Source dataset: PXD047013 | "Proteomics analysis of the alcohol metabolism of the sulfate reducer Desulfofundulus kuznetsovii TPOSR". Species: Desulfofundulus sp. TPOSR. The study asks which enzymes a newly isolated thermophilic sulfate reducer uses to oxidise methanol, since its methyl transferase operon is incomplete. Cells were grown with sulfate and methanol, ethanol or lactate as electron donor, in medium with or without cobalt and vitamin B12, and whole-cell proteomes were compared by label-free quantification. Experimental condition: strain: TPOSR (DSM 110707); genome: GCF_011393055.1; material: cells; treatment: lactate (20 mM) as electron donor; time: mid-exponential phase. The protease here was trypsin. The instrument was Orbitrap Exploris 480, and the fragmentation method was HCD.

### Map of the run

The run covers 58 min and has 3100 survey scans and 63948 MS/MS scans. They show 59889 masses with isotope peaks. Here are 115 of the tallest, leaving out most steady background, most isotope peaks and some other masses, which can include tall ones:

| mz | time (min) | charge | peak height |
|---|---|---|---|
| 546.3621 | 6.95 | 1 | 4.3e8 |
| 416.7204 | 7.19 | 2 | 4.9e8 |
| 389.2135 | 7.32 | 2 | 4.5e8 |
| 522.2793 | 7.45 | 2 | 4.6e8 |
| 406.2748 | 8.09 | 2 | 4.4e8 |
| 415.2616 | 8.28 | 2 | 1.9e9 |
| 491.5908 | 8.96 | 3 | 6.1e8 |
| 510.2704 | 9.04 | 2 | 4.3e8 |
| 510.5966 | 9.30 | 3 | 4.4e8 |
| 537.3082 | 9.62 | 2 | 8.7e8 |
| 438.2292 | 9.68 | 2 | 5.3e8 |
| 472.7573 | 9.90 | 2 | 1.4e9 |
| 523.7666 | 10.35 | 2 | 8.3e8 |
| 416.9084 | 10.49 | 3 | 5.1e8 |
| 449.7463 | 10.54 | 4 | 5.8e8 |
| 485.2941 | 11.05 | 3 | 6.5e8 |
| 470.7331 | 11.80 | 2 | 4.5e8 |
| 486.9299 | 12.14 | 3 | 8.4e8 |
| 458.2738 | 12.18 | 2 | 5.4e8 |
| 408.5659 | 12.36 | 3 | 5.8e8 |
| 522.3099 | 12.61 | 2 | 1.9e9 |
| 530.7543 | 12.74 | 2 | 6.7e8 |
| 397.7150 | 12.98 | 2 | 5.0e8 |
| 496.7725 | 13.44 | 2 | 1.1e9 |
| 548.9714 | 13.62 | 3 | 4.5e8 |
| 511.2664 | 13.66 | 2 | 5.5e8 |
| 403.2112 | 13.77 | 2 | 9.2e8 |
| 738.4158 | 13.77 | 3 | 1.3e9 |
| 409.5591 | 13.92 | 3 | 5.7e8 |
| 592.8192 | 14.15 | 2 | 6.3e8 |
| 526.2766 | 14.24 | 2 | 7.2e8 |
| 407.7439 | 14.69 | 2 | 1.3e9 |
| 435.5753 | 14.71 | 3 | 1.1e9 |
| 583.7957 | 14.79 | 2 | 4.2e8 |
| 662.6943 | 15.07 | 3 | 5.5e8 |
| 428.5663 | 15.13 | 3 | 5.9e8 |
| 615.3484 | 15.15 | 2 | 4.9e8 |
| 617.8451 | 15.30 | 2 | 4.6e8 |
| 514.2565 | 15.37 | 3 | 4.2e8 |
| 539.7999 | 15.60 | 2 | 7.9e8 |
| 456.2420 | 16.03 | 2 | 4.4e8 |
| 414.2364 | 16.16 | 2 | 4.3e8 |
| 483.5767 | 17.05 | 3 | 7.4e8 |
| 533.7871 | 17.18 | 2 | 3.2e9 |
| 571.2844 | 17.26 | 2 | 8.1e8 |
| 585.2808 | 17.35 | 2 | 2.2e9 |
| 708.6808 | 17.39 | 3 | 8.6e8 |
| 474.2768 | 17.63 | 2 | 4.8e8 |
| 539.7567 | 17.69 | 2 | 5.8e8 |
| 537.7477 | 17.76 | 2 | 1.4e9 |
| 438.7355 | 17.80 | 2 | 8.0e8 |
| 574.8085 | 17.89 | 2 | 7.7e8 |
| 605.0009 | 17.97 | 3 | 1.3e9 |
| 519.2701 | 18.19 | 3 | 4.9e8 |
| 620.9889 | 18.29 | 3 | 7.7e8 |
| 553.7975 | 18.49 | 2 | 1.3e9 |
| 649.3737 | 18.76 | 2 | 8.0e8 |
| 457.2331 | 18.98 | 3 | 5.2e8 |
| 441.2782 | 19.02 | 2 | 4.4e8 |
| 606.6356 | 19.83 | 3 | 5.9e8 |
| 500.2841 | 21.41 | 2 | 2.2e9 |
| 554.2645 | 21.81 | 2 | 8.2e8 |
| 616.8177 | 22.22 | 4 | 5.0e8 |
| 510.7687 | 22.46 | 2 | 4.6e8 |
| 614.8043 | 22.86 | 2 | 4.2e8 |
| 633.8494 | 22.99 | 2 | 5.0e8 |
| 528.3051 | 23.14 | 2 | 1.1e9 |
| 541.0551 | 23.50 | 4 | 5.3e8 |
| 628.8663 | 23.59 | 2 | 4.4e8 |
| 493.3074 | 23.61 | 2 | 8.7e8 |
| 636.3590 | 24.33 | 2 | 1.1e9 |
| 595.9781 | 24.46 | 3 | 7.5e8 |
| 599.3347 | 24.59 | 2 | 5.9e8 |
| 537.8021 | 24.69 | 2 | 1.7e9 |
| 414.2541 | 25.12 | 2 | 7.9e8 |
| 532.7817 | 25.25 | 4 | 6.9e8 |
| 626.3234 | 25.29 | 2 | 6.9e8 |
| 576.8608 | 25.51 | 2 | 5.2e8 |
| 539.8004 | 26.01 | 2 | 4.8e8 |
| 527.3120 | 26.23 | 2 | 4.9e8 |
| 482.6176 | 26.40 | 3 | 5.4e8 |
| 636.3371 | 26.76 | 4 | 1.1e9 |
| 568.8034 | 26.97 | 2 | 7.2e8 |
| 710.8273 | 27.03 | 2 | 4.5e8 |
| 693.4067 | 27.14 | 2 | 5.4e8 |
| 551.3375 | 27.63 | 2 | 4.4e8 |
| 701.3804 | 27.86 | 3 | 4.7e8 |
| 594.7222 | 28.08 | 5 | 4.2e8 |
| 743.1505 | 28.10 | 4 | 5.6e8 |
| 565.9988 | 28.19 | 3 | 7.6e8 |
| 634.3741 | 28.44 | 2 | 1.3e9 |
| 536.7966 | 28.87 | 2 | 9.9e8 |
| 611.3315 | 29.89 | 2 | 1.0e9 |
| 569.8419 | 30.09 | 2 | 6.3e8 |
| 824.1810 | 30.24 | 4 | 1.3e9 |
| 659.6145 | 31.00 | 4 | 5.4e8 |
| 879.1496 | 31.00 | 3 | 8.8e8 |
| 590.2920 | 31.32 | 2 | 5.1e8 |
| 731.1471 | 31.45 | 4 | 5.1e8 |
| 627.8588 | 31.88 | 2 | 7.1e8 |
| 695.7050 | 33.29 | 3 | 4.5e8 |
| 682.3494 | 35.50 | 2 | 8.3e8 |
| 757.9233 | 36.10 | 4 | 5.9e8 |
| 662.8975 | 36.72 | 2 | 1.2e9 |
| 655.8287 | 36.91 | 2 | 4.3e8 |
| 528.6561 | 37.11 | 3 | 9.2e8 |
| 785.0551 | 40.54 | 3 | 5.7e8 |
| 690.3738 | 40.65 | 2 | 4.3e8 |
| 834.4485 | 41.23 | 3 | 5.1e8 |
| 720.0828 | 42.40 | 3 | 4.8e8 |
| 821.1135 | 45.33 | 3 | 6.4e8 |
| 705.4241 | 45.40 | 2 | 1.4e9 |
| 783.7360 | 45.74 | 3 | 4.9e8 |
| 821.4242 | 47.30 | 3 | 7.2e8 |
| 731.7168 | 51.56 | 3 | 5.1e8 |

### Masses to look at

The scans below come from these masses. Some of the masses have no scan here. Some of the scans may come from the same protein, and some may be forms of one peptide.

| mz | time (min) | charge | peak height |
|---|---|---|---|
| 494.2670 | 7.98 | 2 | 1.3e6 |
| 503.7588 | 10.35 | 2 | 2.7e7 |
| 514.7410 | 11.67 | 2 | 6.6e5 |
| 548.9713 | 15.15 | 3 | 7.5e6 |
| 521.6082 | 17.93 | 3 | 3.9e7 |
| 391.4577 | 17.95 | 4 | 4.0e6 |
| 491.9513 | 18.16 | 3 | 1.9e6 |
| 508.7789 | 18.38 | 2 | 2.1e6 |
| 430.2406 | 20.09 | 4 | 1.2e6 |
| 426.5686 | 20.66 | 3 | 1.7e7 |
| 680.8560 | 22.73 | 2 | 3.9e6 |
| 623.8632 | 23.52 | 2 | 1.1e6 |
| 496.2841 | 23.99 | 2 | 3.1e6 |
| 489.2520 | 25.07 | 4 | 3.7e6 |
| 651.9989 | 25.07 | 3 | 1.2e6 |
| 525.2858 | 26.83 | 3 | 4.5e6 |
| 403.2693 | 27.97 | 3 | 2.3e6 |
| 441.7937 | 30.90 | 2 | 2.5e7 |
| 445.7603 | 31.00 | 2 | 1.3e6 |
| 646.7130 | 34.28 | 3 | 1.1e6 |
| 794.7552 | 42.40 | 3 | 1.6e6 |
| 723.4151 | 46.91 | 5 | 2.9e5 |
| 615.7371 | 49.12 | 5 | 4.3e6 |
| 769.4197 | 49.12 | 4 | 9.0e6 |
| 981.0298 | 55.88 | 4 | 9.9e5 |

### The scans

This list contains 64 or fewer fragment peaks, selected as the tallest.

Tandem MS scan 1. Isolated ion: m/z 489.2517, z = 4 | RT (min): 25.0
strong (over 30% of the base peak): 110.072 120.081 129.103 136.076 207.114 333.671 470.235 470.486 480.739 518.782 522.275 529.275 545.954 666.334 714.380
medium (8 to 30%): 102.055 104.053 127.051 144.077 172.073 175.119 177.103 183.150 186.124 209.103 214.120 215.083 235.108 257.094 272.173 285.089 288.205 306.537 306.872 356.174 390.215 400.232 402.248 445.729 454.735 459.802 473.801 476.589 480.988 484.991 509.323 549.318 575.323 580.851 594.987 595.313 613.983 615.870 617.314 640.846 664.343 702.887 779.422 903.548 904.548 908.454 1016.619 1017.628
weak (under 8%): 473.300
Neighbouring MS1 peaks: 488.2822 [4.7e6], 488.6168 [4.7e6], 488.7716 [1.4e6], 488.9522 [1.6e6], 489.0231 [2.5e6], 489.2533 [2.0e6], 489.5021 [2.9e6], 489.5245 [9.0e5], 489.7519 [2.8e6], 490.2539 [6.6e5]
Best hit: NGFAHFMLKEIHEQPR
Reliability: 99%
Matched peaks: 120.08 = Imm-F, 522.28 = y12+++, 110.07 = Imm-H, 714.38 = y11++, 545.95 = y13+++, 529.28 = y4, 666.33 = y5, 518.78 = y8++, 333.67 = y5++, 613.98 = y15+++, 209.10 = internal AH, 908.45 = y7, 640.85 = y10++, 575.32 = y9++, 779.42 = y6, 390.22 = y6++, 272.17 = y2, 400.23 = y3, 175.12 = y1, 454.74 = y7++, 102.06 = Imm-E, 484.99 = precursor-NH3++++, 104.05 = Imm-M, 445.73 = y7-H2O++, 356.17 = internal FAH, 144.08 = a2, 476.59 = y11+++, 172.07 = b2

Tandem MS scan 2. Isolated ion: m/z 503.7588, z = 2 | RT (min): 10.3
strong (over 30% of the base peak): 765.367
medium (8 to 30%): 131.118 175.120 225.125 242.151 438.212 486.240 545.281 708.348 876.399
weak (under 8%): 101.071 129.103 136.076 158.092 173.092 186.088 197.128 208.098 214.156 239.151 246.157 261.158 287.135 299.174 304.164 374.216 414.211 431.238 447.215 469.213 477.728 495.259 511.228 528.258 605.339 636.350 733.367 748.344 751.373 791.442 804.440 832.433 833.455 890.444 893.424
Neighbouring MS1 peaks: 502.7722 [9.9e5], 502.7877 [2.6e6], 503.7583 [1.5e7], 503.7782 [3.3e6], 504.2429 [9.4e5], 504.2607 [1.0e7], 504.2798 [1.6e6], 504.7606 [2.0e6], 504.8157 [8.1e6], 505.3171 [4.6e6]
Best hit: LQGYNGQAR
Reliability: 99%
Matched peaks: 765.37 = y7, 242.15 = b2, 545.28 = y5, 876.40 = y8-NH3, 225.13 = b2-NH3, 708.35 = y6, 175.12 = y1, 431.24 = y4, 893.42 = y8, 136.08 = Imm-Y, 748.34 = y7-NH3, 299.17 = b3, 246.16 = y2, 528.26 = y5-NH3, 214.16 = a2, 447.22 = y8++, 158.09 = y1-NH3, 101.07 = Imm-Q, 374.22 = y3, 414.21 = y4-NH3, 186.09 = internal QG

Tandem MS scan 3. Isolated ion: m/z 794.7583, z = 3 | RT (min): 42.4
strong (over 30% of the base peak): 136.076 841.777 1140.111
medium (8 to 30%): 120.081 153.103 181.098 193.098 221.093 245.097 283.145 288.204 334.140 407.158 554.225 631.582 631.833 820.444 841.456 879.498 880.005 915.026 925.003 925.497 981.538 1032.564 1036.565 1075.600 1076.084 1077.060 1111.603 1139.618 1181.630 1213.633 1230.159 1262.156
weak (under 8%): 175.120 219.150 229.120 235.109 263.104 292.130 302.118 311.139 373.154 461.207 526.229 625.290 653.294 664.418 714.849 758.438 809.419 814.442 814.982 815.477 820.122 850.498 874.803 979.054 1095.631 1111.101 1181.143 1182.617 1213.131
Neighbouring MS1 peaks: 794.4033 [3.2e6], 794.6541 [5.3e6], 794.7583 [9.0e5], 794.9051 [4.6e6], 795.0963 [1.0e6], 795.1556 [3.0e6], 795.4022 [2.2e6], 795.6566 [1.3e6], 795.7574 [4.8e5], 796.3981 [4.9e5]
Best hit: YFDQAEIVTQTLPGRFLDLR
Reliability: 90%
Matched peaks: 136.08 = Imm-Y, 288.20 = y2, 120.08 = Imm-F, 1036.57 = y18++, 283.15 = a2, 880.01 = y15++ iso1, 915.03 = y16++, 554.23 = b4, 879.50 = y15++, 175.12 = y1, 815.48 = y14++ iso1, 814.98 = y14++, 526.23 = a4, 758.44 = y13++, 979.05 = y17++, 311.14 = b2
Likely interfering peptide: GYADFVPM(ox)GASTIPLRGSEDIMWTIKFR (4+), giving 221.09 = b2, 292.13 = b3, 407.16 = b4, 653.29 = b6, 664.42 = y5, 850.50 = y6, 981.54 = y7

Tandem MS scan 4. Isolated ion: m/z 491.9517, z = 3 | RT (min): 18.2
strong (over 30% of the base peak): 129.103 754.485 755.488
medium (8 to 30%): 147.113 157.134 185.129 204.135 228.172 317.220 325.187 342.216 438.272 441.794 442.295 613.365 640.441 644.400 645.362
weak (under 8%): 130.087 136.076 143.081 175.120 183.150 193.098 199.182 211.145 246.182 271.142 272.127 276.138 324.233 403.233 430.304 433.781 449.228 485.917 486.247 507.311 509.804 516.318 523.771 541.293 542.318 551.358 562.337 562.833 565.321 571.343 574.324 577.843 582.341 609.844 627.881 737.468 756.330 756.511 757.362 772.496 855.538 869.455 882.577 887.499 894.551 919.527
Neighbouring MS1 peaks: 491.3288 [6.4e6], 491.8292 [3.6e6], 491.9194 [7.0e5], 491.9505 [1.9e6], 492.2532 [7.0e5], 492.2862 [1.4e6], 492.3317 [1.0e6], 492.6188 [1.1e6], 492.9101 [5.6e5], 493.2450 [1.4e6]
Best hit: ALAAEVM(ox)KPSTLVK
Reliability: 99%
Matched peaks: 129.10 = y1-H2O, 754.49 = y7-H2O, 157.13 = a2, 645.36 = y12++, 228.17 = a3, 613.37 = y12-CH4SO++, 185.13 = b2, 147.11 = y1, 644.40 = y6, 130.09 = y1-NH3, 772.50 = y7, 919.53 = y8, 509.80 = y9++, 272.13 = internal AAE, 609.84 = y11++, 855.54 = y8-CH4SO, 574.32 = y10++, 577.84 = y11-CH4SO++, 246.18 = y2, 565.32 = y10-H2O++
Likely interfering peptide: VKNPLILGK (2+), giving 204.14 = y2, 317.22 = y3, 342.22 = b3, 430.30 = y4, 640.44 = y6, 882.58 = y8

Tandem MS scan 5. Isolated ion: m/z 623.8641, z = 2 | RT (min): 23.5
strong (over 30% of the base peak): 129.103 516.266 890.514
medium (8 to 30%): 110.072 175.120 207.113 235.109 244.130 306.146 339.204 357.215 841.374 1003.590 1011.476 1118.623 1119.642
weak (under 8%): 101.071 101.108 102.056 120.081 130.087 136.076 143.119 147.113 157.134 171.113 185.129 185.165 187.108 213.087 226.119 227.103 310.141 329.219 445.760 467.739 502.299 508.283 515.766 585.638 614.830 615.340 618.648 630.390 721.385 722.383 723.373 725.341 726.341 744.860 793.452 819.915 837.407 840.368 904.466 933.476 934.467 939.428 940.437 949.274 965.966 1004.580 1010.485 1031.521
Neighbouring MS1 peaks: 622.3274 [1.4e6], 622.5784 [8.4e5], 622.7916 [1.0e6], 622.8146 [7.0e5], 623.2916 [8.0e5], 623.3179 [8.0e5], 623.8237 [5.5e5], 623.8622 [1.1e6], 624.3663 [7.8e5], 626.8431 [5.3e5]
Best hit: KDIPYQTLIR
Reliability: 99%
Matched peaks: 890.51 = y7, 357.22 = b3, 1118.62 = y9, 175.12 = y1, 244.13 = b2, 1003.59 = y8, 339.20 = b3-H2O, 445.76 = y7++, 226.12 = b2-H2O, 793.45 = y6, 101.11 = a1, 615.34 = precursor-NH3++, 227.10 = b2-NH3, 136.08 = Imm-Y, 630.39 = y5, 329.22 = a3, 502.30 = y8++, 101.07 = Imm-Q

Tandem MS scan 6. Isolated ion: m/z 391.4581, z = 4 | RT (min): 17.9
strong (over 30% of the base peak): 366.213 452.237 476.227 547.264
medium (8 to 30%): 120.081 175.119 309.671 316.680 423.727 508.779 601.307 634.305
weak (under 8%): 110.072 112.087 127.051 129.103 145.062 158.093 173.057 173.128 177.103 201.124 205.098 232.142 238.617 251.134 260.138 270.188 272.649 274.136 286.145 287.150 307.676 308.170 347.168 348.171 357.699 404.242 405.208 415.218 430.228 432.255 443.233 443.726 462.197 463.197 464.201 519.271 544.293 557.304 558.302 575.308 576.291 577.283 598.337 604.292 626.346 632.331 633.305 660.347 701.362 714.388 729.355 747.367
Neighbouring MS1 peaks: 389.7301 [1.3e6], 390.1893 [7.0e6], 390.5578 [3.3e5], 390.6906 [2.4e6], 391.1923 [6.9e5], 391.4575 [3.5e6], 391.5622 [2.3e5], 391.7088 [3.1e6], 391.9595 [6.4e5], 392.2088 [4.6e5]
Best hit: FRGDALGDIGRTER
Reliability: 99%
Matched peaks: 452.24 = y8++, 366.21 = y6++, 547.26 = b5, 476.23 = b4, 120.08 = Imm-F, 601.31 = y5-NH3, 423.73 = y7++, 508.78 = y9++, 175.12 = y1, 309.67 = y5++, 519.27 = a5, 272.65 = y4-NH3++, 544.29 = y10++, 443.73 = y8-NH3++, 405.21 = y3, 443.23 = y8-H2O++, 287.15 = b2-NH3, 357.70 = y6-NH3++, 660.35 = b6, 714.39 = y6-NH3, 173.06 = internal GD, 238.62 = b4++, 112.09 = Imm-R-NH3, 145.06 = internal GD-CO, 158.09 = y1-NH3, 274.14 = b5++

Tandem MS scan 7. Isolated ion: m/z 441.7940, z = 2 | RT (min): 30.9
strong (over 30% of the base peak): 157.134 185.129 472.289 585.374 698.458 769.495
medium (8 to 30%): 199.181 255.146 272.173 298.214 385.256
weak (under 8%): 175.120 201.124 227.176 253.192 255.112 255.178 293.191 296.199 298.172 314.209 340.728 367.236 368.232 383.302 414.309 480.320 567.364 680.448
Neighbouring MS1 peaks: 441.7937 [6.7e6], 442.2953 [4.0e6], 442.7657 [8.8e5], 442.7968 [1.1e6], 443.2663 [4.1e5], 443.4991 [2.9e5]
Best hit: IALLSIPR
Reliability: 99%
Matched peaks: 472.29 = y4, 698.46 = y6, 585.37 = y5, 185.13 = b2, 769.50 = y7, 157.13 = a2, 298.21 = b3, 199.18 = internal LL-CO, 255.15 = y2-NH3, 272.17 = y2, 385.26 = y3, 227.18 = internal LL, 175.12 = y1, 340.73 = y6-H2O++, 293.19 = y5++, 314.21 = internal LLS, 296.20 = internal LLS-H2O, 567.36 = y5-H2O, 480.32 = b5-H2O, 680.45 = y6-H2O, 201.12 = internal LS, 368.23 = y3-NH3

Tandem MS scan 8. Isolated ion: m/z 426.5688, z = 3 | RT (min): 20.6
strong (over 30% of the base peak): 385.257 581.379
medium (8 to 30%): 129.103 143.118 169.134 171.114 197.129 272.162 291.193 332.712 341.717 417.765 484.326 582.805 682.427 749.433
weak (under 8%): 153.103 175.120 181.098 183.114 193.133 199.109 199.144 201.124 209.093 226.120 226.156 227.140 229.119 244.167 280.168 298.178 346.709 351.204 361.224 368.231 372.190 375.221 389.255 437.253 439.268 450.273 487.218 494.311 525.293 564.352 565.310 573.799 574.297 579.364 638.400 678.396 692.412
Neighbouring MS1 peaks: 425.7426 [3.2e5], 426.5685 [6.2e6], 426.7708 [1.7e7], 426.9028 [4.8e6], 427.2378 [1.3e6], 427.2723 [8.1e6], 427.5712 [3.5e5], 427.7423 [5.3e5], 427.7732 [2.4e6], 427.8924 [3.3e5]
Best hit: LDGDKALQYVR
Reliability: 90%
Matched peaks: 749.43 = y6, 582.81 = y10++, 678.40 = y5, 175.12 = y1, 525.29 = y9++, 565.31 = y4, 437.25 = y3, 439.27 = y7++, 201.12 = a2, 574.30 = y10-NH3++, 573.80 = y10-H2O++, 375.22 = y6++, 229.12 = b2
Likely interfering peptide: GLTPVPIR (2+), giving 171.11 = b2, 272.16 = b3, 385.26 = y3, 484.33 = y4, 581.38 = y5, 682.43 = y6

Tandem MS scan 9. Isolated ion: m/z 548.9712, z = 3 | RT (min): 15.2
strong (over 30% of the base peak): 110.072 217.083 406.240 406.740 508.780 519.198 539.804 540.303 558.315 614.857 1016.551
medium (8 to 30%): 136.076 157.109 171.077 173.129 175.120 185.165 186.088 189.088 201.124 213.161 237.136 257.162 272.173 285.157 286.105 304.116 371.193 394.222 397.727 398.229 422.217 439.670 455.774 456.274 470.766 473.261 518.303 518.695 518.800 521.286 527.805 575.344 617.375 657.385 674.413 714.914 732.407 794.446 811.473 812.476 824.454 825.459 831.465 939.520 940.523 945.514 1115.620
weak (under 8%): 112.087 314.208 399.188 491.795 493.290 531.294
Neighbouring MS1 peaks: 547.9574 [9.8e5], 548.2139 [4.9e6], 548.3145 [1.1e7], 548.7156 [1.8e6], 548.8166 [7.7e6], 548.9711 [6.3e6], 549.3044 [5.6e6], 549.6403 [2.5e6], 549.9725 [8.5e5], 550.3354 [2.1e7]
Best hit: TDSIIVANVDGEKKR
Reliability: 99%
Matched peaks: 558.32 = y10++, 614.86 = y11++, 1016.55 = y9, 508.78 = y9++, 217.08 = b2, 732.41 = y6, 304.12 = b3, 175.12 = y1, 617.38 = y5, 286.11 = b3-H2O, 714.91 = y13++, 945.51 = y8, 189.09 = a2, 1115.62 = y10, 157.11 = y1-H2O, 473.26 = y8++, 285.16 = internal VAN, 831.47 = y7, 399.19 = b4-H2O, 314.21 = internal SII, 112.09 = Imm-R-NH3

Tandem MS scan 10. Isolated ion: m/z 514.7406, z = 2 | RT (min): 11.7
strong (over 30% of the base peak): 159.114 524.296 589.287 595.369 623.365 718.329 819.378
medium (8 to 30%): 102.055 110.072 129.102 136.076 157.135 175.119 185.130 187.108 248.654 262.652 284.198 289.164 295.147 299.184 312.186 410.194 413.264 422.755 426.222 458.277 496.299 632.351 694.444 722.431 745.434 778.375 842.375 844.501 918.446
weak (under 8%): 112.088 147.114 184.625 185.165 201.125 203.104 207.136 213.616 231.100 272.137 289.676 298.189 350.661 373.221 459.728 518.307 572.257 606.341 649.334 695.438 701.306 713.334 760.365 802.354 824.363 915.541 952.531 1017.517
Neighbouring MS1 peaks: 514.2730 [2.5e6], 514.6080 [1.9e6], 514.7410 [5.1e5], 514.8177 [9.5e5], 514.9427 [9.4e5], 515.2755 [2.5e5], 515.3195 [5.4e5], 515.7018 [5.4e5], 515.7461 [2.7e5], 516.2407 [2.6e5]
Best hit: SVETNM(ox)GFK
Reliability: 90%
Matched peaks: 159.11 = a2, 842.38 = y7, 778.38 = y7-CH4SO, 129.10 = y1-H2O, 187.11 = b2, 102.06 = Imm-E, 713.33 = y6, 147.11 = y1, 649.33 = y6-CH4SO, 824.36 = y7-H2O
Likely interfering peptide: ARAPQVVTEYHNR (3+), giving 175.12 = y1, 289.16 = y2, 299.18 = b3, 426.22 = y3, 524.30 = b5, 589.29 = y4, 623.37 = b6, 718.33 = y5, 722.43 = b7, 819.38 = y6, 918.45 = y7, 1017.52 = y8

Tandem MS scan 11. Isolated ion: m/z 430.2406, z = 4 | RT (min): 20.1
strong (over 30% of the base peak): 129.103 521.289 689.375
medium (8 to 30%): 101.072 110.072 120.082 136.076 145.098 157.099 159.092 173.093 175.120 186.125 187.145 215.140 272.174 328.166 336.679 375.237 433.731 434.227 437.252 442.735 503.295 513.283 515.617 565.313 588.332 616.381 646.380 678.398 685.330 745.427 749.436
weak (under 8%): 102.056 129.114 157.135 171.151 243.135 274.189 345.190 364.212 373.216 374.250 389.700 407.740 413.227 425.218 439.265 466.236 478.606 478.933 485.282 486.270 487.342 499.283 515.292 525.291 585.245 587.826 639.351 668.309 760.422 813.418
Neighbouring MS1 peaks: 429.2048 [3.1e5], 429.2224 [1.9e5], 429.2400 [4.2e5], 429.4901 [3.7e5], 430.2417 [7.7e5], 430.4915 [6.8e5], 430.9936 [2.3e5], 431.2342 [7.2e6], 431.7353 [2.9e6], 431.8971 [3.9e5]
Relative to scan 8, the neutral mass is about 440.25 Da heavier. Recurring here: scan 8's y1, y3, y4, y5, y6, y7++ and y9++.
Best hit: GVQRLDGDKALQYVR
Reliability: 99%
Matched peaks: 129.10 = a2, 521.29 = y13+++, 565.31 = y4, 175.12 = y1, 678.40 = y5, 749.44 = y6, 437.25 = y3, 513.28 = internal QRLD, 157.10 = b2, 101.07 = Imm-Q, 136.08 = Imm-Y, 478.61 = y12+++, 129.11 = Imm-R, 274.19 = y2, 439.27 = y7++, 639.35 = y11++, 525.29 = y9++

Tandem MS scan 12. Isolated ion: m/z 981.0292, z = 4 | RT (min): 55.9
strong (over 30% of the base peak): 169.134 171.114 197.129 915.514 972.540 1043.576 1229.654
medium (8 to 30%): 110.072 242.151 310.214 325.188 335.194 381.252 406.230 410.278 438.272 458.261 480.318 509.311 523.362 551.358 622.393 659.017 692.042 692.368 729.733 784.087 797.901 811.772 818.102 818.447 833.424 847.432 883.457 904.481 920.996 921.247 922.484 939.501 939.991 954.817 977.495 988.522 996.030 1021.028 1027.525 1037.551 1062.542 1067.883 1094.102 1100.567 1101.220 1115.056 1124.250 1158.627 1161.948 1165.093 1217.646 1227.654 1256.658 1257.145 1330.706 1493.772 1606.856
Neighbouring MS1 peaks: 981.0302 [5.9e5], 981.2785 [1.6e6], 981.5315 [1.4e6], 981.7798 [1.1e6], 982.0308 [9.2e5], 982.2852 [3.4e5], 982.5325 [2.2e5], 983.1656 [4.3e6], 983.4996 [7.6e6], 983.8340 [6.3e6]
Best hit: LGAPVLAVTNVVDSSIAREADHVLYTWAGPEIAVASTK
Reliability: 90%
Matched peaks: 972.54 = y10, 1043.58 = y11, 197.13 = internal PV, 169.13 = internal PV-CO, 915.51 = y9, 171.11 = b2, 1229.65 = y12, 1330.71 = y13, 1124.25 = y32+++, 1493.77 = y14, 551.36 = b6, 310.21 = internal PVL, 438.27 = b5, 1161.95 = y33+++, 381.25 = internal APVL, 242.15 = b3, 406.23 = y4, 480.32 = internal PVLAV, 1606.86 = y15, 410.28 = a5, 1100.57 = y31+++, 325.19 = internal GAPV, 622.39 = b7, 523.36 = a6, 458.26 = y9++, 335.19 = y3, 110.07 = Imm-H

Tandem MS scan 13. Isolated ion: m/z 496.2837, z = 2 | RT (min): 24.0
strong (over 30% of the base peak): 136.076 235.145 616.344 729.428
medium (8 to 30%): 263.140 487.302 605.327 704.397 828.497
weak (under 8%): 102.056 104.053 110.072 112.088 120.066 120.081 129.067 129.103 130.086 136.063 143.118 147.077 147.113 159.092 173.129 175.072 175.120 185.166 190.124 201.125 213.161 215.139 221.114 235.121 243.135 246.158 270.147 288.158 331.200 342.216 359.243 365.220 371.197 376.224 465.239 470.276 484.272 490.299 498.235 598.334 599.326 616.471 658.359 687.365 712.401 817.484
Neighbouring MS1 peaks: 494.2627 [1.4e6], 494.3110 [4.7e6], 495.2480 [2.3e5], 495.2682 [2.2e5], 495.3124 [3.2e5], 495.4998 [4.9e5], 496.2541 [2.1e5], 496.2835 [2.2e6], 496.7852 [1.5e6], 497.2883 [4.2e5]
Best hit: YVIEQLAR
Reliability: 70%
Also possible: YVLEQLAR 25%
Leucine and isoleucine cannot be told apart here.
Matched peaks under the best match: 729.43 = y6, 235.15 = a2, 136.08 = Imm-Y, 616.34 = y5, 263.14 = b2, 487.30 = y4, 828.50 = y7, 175.12 = y1, 185.17 = internal VI-CO, 371.20 = internal IEQ, 359.24 = y3, 215.14 = internal IE-CO, 246.16 = y2, 243.14 = internal IE, 598.33 = y5-H2O, 470.28 = y4-NH3, 712.40 = y6-NH3, 365.22 = y6++, 213.16 = internal VI, 102.06 = Imm-E, 376.22 = b3, 342.22 = y3-NH3, 112.09 = Imm-R-NH3

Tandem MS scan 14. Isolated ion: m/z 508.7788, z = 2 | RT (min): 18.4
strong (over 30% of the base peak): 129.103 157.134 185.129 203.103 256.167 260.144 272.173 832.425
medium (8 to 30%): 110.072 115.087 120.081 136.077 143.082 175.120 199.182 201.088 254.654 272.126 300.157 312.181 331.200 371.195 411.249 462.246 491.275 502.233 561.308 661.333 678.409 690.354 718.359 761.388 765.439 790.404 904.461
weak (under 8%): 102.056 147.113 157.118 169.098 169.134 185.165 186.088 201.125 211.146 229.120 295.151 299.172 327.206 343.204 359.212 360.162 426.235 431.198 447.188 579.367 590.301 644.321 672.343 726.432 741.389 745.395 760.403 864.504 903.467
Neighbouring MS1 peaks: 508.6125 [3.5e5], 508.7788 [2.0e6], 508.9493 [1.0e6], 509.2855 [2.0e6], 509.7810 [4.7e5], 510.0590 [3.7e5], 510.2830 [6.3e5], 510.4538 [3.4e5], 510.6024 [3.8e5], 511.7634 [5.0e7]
Best hit: ALAAEVMKPS
Reliability: 99%
Matched peaks: 157.13 = a2, 185.13 = b2, 256.17 = b3, 203.10 = y2, 832.43 = y8, 371.20 = internal AAEV, 761.39 = y7, 300.16 = internal AEV, 690.35 = y6, 331.20 = y3, 561.31 = y5, 272.13 = internal AAE, 462.25 = y4, 431.20 = internal AEVM, 102.06 = Imm-E, 672.34 = y6-H2O, 327.21 = b4, 359.21 = internal VMK, 360.16 = internal EVM

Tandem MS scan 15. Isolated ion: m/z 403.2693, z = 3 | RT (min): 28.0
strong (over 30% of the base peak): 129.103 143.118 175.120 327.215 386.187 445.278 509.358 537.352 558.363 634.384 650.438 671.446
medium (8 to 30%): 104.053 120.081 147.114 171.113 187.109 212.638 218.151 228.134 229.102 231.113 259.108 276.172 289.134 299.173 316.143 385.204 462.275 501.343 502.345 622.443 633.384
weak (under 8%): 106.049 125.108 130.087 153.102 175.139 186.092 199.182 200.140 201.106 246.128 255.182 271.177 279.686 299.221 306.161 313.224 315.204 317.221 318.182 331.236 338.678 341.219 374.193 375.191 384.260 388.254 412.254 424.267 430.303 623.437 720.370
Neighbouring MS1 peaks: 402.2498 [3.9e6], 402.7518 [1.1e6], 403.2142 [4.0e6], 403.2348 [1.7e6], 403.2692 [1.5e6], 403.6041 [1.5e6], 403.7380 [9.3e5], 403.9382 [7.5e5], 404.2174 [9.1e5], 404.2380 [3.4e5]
Best hit: RAVPILLGGLAK
Reliability: 99%
Matched peaks: 537.35 = b5, 327.22 = b3, 445.28 = y5, 129.10 = y1-H2O, 558.36 = y6, 143.12 = internal AV-CO, 650.44 = b6, 509.36 = a5, 671.45 = y7, 218.15 = y2, 622.44 = a6, 228.13 = internal LGG, 147.11 = y1, 212.64 = b4++, 171.11 = internal AV, 299.17 = internal GGLA, 388.25 = y4, 299.22 = a3, 130.09 = y1-NH3, 384.26 = y8-NH3++, 341.22 = internal LLGG, 313.22 = y3-H2O, 279.69 = y6++, 200.14 = y2-H2O, 331.24 = y3, 424.27 = b4

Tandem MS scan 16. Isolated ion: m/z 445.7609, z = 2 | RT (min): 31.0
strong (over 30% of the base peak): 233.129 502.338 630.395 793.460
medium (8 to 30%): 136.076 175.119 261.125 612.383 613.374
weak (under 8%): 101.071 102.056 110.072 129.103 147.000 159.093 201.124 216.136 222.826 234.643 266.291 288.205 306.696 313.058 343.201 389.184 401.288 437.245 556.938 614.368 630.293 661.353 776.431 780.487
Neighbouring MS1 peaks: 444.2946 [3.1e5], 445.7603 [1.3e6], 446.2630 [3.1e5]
Against scan 5, the neutral mass is about 356.21 Da lighter. The peaks in common include that scan's y1, y5 and y6.
Best hit: PYQTLIR
Reliability: 99%
Matched peaks: 630.40 = y5, 793.46 = y6, 233.13 = a2, 502.34 = y4, 261.13 = b2, 136.08 = Imm-Y, 613.37 = y5-NH3, 175.12 = y1, 612.38 = y5-H2O, 401.29 = y3, 389.18 = b3, 288.21 = y2, 776.43 = y6-NH3, 306.70 = y5-H2O++, 343.20 = internal QTL, 101.07 = Imm-Q, 437.25 = precursor-NH3++

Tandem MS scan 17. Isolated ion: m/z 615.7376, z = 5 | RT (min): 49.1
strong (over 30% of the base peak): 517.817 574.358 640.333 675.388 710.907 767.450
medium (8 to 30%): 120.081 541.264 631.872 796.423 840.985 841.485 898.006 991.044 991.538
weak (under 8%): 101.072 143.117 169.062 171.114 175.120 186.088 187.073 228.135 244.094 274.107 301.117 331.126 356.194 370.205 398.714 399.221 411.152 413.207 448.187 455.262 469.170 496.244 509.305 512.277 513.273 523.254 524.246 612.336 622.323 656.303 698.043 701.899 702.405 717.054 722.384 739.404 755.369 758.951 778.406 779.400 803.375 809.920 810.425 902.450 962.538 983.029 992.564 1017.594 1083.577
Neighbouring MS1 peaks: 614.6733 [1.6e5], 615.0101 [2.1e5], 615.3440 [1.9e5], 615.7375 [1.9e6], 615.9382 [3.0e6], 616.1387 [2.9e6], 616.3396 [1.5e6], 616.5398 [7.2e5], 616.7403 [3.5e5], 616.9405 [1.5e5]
Best hit: QDSPLVVGLGQGENFLASDIPALLAHTRR
Reliability: 99%
Matched peaks: 710.91 = y13++, 675.39 = y12++, 767.45 = y14++, 640.33 = b6, 574.36 = y10++, 517.82 = y9++, 120.08 = Imm-F, 991.54 = y18++ iso1, 796.42 = b8, 991.04 = y18++, 841.49 = y15++ iso1, 541.26 = b5, 898.01 = y16++, 631.87 = y11++, 840.99 = y15++, 622.32 = b6-H2O, 739.40 = b7, 186.09 = internal GQ, 143.12 = internal GL-CO, 702.41 = y13-H2O++ iso1, 175.12 = y1, 523.25 = b5-H2O, 701.90 = y13-H2O++, 171.11 = internal GL, 331.13 = b3, 779.40 = b8-NH3, 612.34 = precursor-NH3^5, 228.14 = internal GLG, 169.06 = internal GE-H2O, 413.21 = internal DSPL, 1083.58 = y20++, 244.09 = b2, 101.07 = a1, 509.31 = y9-NH3++, 274.11 = internal ASD, 448.19 = internal GENF, 301.12 = internal GEN, 1017.59 = y9-NH3, 778.41 = b8-H2O, 411.15 = b4-NH3, 187.07 = internal GE, 356.19 = internal GLGQ

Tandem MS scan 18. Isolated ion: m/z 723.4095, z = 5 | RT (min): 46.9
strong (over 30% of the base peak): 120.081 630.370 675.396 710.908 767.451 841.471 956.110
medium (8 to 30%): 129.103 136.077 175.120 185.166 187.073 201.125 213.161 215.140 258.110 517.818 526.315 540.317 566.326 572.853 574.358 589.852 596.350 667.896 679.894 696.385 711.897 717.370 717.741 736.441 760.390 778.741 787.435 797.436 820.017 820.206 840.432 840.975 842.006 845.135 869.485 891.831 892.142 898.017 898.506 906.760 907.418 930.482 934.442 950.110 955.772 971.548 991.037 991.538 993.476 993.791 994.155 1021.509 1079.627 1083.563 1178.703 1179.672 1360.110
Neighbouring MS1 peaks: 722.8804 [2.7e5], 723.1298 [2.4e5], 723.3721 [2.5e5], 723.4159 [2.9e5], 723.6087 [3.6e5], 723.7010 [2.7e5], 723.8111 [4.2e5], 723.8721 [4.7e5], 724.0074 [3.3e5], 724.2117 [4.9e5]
Relative to scan 17, the neutral mass is about 538.36 Da heavier. Shared peaks include scan 17's y9++, y10++, y12++, y13++, y14++, y15++, y16++ and y18++. Shifted by that mass: that scan's b3 to 869.49 (b8 here), b5 to 1079.63 (b10 here), b6 to 1178.70 (b11 here).
Best hit: LVAVRQDSPLVVGLGQGENFLASDIPALLAHTRR
Reliability: 90%
Matched peaks: 710.91 = y13++, 767.45 = y14++, 675.40 = y12++, 120.08 = Imm-F, 574.36 = y10++, 991.54 = y18++ iso1, 540.32 = b10++, 187.07 = internal GE, 1079.63 = b10, 869.49 = b8, 898.02 = y16++, 991.04 = y18++, 1178.70 = b11, 840.98 = y15++, 589.85 = b11++, 667.90 = b13++, 517.82 = y9++, 185.17 = a2, 175.12 = y1, 213.16 = b2

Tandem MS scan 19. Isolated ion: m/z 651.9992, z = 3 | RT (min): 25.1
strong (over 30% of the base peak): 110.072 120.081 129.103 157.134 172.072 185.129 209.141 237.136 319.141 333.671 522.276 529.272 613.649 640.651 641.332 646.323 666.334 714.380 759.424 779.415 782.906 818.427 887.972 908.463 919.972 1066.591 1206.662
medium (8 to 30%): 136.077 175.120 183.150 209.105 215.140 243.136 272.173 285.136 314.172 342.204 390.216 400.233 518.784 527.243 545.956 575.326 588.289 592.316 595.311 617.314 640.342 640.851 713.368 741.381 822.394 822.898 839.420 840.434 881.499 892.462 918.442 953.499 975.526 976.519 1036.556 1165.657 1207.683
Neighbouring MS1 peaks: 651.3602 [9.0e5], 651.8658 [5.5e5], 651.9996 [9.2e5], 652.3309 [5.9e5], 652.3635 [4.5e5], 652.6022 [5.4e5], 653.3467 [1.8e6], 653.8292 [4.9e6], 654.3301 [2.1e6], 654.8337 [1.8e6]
The same neutral mass as scan 1, in a different charge state and at about the same time. Recurring here: scan 1's y6, y6++, y7, y8++, y9++, y10++, y11++ and y13+++.
Best hit: NGFAHFMLKEIHEQPR
Reliability: 99%
Matched peaks: 666.33 = y5, 110.07 = Imm-H, 646.32 = precursor-NH3+++, 714.38 = y11++, 120.08 = Imm-F, 818.43 = y13++, 908.46 = y7, 529.27 = y4, 782.91 = y12++, 319.14 = b3, 333.67 = y5++, 172.07 = b2, 779.42 = y6, 243.14 = internal EI, 215.14 = internal EI-CO, 175.12 = y1, 918.44 = b8, 400.23 = y3, 527.24 = b5, 545.96 = y13+++, 1036.56 = y8, 588.29 = b10++, 390.22 = y6++, 575.33 = y9++, 272.17 = y2, 640.85 = y10++, 518.78 = y8++, 285.14 = internal HF, 209.11 = internal AH, 713.37 = b12++

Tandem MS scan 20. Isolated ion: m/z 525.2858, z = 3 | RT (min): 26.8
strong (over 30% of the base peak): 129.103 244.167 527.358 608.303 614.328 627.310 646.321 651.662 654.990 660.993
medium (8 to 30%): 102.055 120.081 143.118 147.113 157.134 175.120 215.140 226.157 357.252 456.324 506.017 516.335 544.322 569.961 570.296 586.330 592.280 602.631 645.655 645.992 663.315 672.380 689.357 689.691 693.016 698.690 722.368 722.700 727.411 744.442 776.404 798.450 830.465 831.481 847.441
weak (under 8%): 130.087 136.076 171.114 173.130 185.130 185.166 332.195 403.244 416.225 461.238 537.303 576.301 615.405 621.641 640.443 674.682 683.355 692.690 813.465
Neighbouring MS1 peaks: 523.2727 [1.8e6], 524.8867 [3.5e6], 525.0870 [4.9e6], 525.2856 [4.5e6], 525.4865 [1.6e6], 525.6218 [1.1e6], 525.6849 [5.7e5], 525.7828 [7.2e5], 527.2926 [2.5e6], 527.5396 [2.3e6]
Best hit: ARDATVIALAMEGQK
Reliability: 99%
Matched peaks: 614.33 = b6, 129.10 = y1-H2O, 663.32 = y6, 147.11 = y1, 798.45 = b8, 847.44 = y8, 776.40 = y7, 727.41 = b7, 592.28 = y5, 586.33 = a6, 102.06 = Imm-E, 332.20 = y3, 461.24 = y4, 130.09 = y1-NH3

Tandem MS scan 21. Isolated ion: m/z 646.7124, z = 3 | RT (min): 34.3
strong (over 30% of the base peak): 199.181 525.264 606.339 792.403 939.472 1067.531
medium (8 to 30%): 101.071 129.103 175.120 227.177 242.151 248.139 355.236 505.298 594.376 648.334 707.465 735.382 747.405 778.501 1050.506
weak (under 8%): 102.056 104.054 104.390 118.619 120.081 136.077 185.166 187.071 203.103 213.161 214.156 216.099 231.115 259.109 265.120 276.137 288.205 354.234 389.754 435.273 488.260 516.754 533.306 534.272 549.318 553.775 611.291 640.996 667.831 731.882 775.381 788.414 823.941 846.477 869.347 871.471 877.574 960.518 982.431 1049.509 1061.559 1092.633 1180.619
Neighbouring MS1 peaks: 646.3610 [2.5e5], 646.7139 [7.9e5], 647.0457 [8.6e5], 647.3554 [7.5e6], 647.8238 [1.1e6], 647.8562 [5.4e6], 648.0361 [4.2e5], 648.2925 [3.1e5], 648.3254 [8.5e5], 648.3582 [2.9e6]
Best hit: RLGAPVLAVTNVVDSSIAR
Reliability: 90%
Matched peaks: 747.41 = y7, 778.50 = b8, 175.12 = y1, 594.38 = b6, 648.33 = y6, 707.47 = b7, 1061.56 = y10, 533.31 = y5, 960.52 = y9, 354.23 = b7++, 389.75 = b8++, 877.57 = b9, 846.48 = y8

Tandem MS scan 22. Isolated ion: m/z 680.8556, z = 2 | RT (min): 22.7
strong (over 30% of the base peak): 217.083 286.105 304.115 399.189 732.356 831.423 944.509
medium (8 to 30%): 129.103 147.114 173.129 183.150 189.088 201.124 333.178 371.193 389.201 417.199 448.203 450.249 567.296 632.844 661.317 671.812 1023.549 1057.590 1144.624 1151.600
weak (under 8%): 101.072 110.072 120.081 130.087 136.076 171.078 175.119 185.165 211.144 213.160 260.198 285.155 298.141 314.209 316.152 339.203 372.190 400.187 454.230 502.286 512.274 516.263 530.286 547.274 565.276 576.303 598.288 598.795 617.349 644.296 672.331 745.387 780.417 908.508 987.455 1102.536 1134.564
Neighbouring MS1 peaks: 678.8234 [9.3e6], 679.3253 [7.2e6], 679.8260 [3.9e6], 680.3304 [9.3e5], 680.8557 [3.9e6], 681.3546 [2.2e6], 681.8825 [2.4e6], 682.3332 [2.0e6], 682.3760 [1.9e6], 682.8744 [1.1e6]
Compared with scan 9, the neutral mass is about 284.20 Da lighter. Recurring here: that scan's b2 and b3. Shifted by that mass: scan 9's y5 to 333.18 (y3 here), y6 to 448.20 (y4 here), y7 to 547.27 (y5 here), y8 to 661.32 (y6 here), y9 to 732.36 (y7 here).
Best hit: TDSIIVANVDGEK
Reliability: 99%
Matched peaks: 831.42 = y8, 944.51 = y9, 732.36 = y7, 304.12 = b3, 286.11 = b3-H2O, 217.08 = b2, 399.19 = b4-H2O, 661.32 = y6, 417.20 = b4, 129.10 = y1-H2O, 1144.62 = y11, 333.18 = y3, 448.20 = y4, 147.11 = y1, 173.13 = internal SI-CO, 189.09 = a2, 389.20 = a4, 1057.59 = y10, 201.12 = internal SI, 530.29 = b5, 547.27 = y5, 400.19 = internal ANVD, 512.27 = b5-H2O, 130.09 = y1-NH3, 314.21 = internal SII, 185.17 = internal IV-CO, 213.16 = internal IV, 502.29 = a5, 285.16 = internal VAN, 316.15 = y3-NH3, 644.30 = y6-NH3

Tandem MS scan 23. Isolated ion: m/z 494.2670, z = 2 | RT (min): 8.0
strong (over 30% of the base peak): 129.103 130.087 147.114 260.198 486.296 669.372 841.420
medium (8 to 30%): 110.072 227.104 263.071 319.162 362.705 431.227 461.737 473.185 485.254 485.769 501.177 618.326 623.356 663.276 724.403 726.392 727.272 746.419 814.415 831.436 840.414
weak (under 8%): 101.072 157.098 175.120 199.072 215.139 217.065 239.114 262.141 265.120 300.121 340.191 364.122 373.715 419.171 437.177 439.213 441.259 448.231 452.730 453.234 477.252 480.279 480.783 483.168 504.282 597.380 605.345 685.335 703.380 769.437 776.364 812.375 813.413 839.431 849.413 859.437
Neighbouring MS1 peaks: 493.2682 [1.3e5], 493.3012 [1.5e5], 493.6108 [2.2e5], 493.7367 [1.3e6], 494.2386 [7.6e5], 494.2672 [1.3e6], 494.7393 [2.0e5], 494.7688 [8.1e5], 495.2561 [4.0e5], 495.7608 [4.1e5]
Best hit: GVQRLDGDK
Reliability: 99%
Matched peaks: 129.10 = a2, 147.11 = y1, 130.09 = y1-NH3, 841.42 = b8, 669.37 = b6, 319.16 = y3, 831.44 = y7, 726.39 = b7, 814.42 = y7-NH3, 157.10 = b2, 441.26 = b4, 101.07 = Imm-Q, 262.14 = y2, 703.38 = y6
Likely interfering peptide: M(ox)DTHPEIK (2+), giving 260.20 = y2, 263.07 = b2, 486.30 = y4, 501.18 = b4, 623.36 = y5, 724.40 = y6, 727.27 = b6, 839.43 = y7

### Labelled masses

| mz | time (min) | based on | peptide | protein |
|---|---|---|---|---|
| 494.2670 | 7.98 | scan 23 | GVQRLDGDK | Transcriptional attenuator, LytR family (A0A1M6I0U6) |
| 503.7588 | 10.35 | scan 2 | LQGYNGQAR | glmS |
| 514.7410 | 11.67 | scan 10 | SVETNM(ox)GFK | Transcriptional attenuator, LytR family (A0A1M6I0U6) |
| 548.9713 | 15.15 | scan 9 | TDSIIVANVDGEKKR | Transcriptional attenuator, LytR family (A0A1M6I0U6) |
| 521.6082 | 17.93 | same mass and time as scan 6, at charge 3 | FRGDALGDIGRTER | Transcriptional attenuator, LytR family (A0A1M6I0U6) |
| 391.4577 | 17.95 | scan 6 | FRGDALGDIGRTER | Transcriptional attenuator, LytR family (A0A1M6I0U6) |
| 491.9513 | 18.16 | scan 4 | ALAAEVM(ox)KPSTLVK | Transcriptional attenuator, LytR family (A0A1M6I0U6) |
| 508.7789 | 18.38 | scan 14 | ALAAEVMKPS | Transcriptional attenuator, LytR family (A0A1M6I0U6) |
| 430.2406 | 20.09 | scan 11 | GVQRLDGDKALQYVR | Transcriptional attenuator, LytR family (A0A1M6I0U6) |
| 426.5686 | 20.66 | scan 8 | LDGDKALQYVR | Transcriptional attenuator, LytR family (A0A1M6I0U6) |
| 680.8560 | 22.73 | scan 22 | TDSIIVANVDGEK | Transcriptional attenuator, LytR family (A0A1M6I0U6) |
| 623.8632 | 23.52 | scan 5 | KDIPYQTLIR | Uncharacterized protein (A0A6N7ISK4) |
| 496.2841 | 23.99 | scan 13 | YVIEQLAR (I or L uncertain) | glmS |
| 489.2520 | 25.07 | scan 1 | NGFAHFMLKEIHEQPR | glmS |
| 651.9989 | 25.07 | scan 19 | NGFAHFMLKEIHEQPR | glmS |
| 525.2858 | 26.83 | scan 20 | ARDATVIALAMEGQK | glmS |
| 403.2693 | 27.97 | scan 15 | RAVPILLGGLAK | glmS |
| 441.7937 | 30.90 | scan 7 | IALLSIPR | Transcriptional attenuator, LytR family (A0A1M6I0U6) |
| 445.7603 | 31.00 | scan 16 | PYQTLIR | Uncharacterized protein (A0A6N7ISK4) |
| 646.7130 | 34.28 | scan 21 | RLGAPVLAVTNVVDSSIAR | glmS |
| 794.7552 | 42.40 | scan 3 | YFDQAEIVTQTLPGRFLDLR | Transcriptional attenuator, LytR family (A0A1M6I0U6) |
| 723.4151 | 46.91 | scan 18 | LVAVRQDSPLVVGLGQGENFLASDIPALLAHTRR | glmS |
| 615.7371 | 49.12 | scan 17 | QDSPLVVGLGQGENFLASDIPALLAHTRR | glmS |
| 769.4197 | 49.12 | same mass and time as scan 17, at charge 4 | QDSPLVVGLGQGENFLASDIPALLAHTRR | glmS |
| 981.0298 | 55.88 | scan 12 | LGAPVLAVTNVVDSSIAREADHVLYTWAGPEIAVASTK | glmS |

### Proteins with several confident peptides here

- Scans 1, 2, 12, 13, 15, 17, 18, 19, 20 and 21: 9 peptides of Glutamine--fructose-6-phosphate aminotransferase [isomerizing] (glmS, A0A1M6E4Q7, Desulfofundulus thermosubterraneus). These scans cover residues 12-23, 58-66, 169-202, 246-261, 313-320, 365-403 and 539-553 of its 609 residues.
- Scans 3, 4, 6, 7, 8, 9, 10, 11, 14, 22 and 23: 11 peptides of Transcriptional attenuator, LytR family (SAMN02745219_02173, A0A1M6I0U6, Desulfofundulus thermosubterraneus). These scans cover residues 49-71, 156-184, 191-204, 215-223 and 234-253 of its 414 residues.
- Scans 5 and 16: 2 peptides of Uncharacterized protein (GFC01_09490, A0A6N7ISK4, Desulfofundulus thermobenzoicus). These scans cover residues 83-92 of its 107 residues.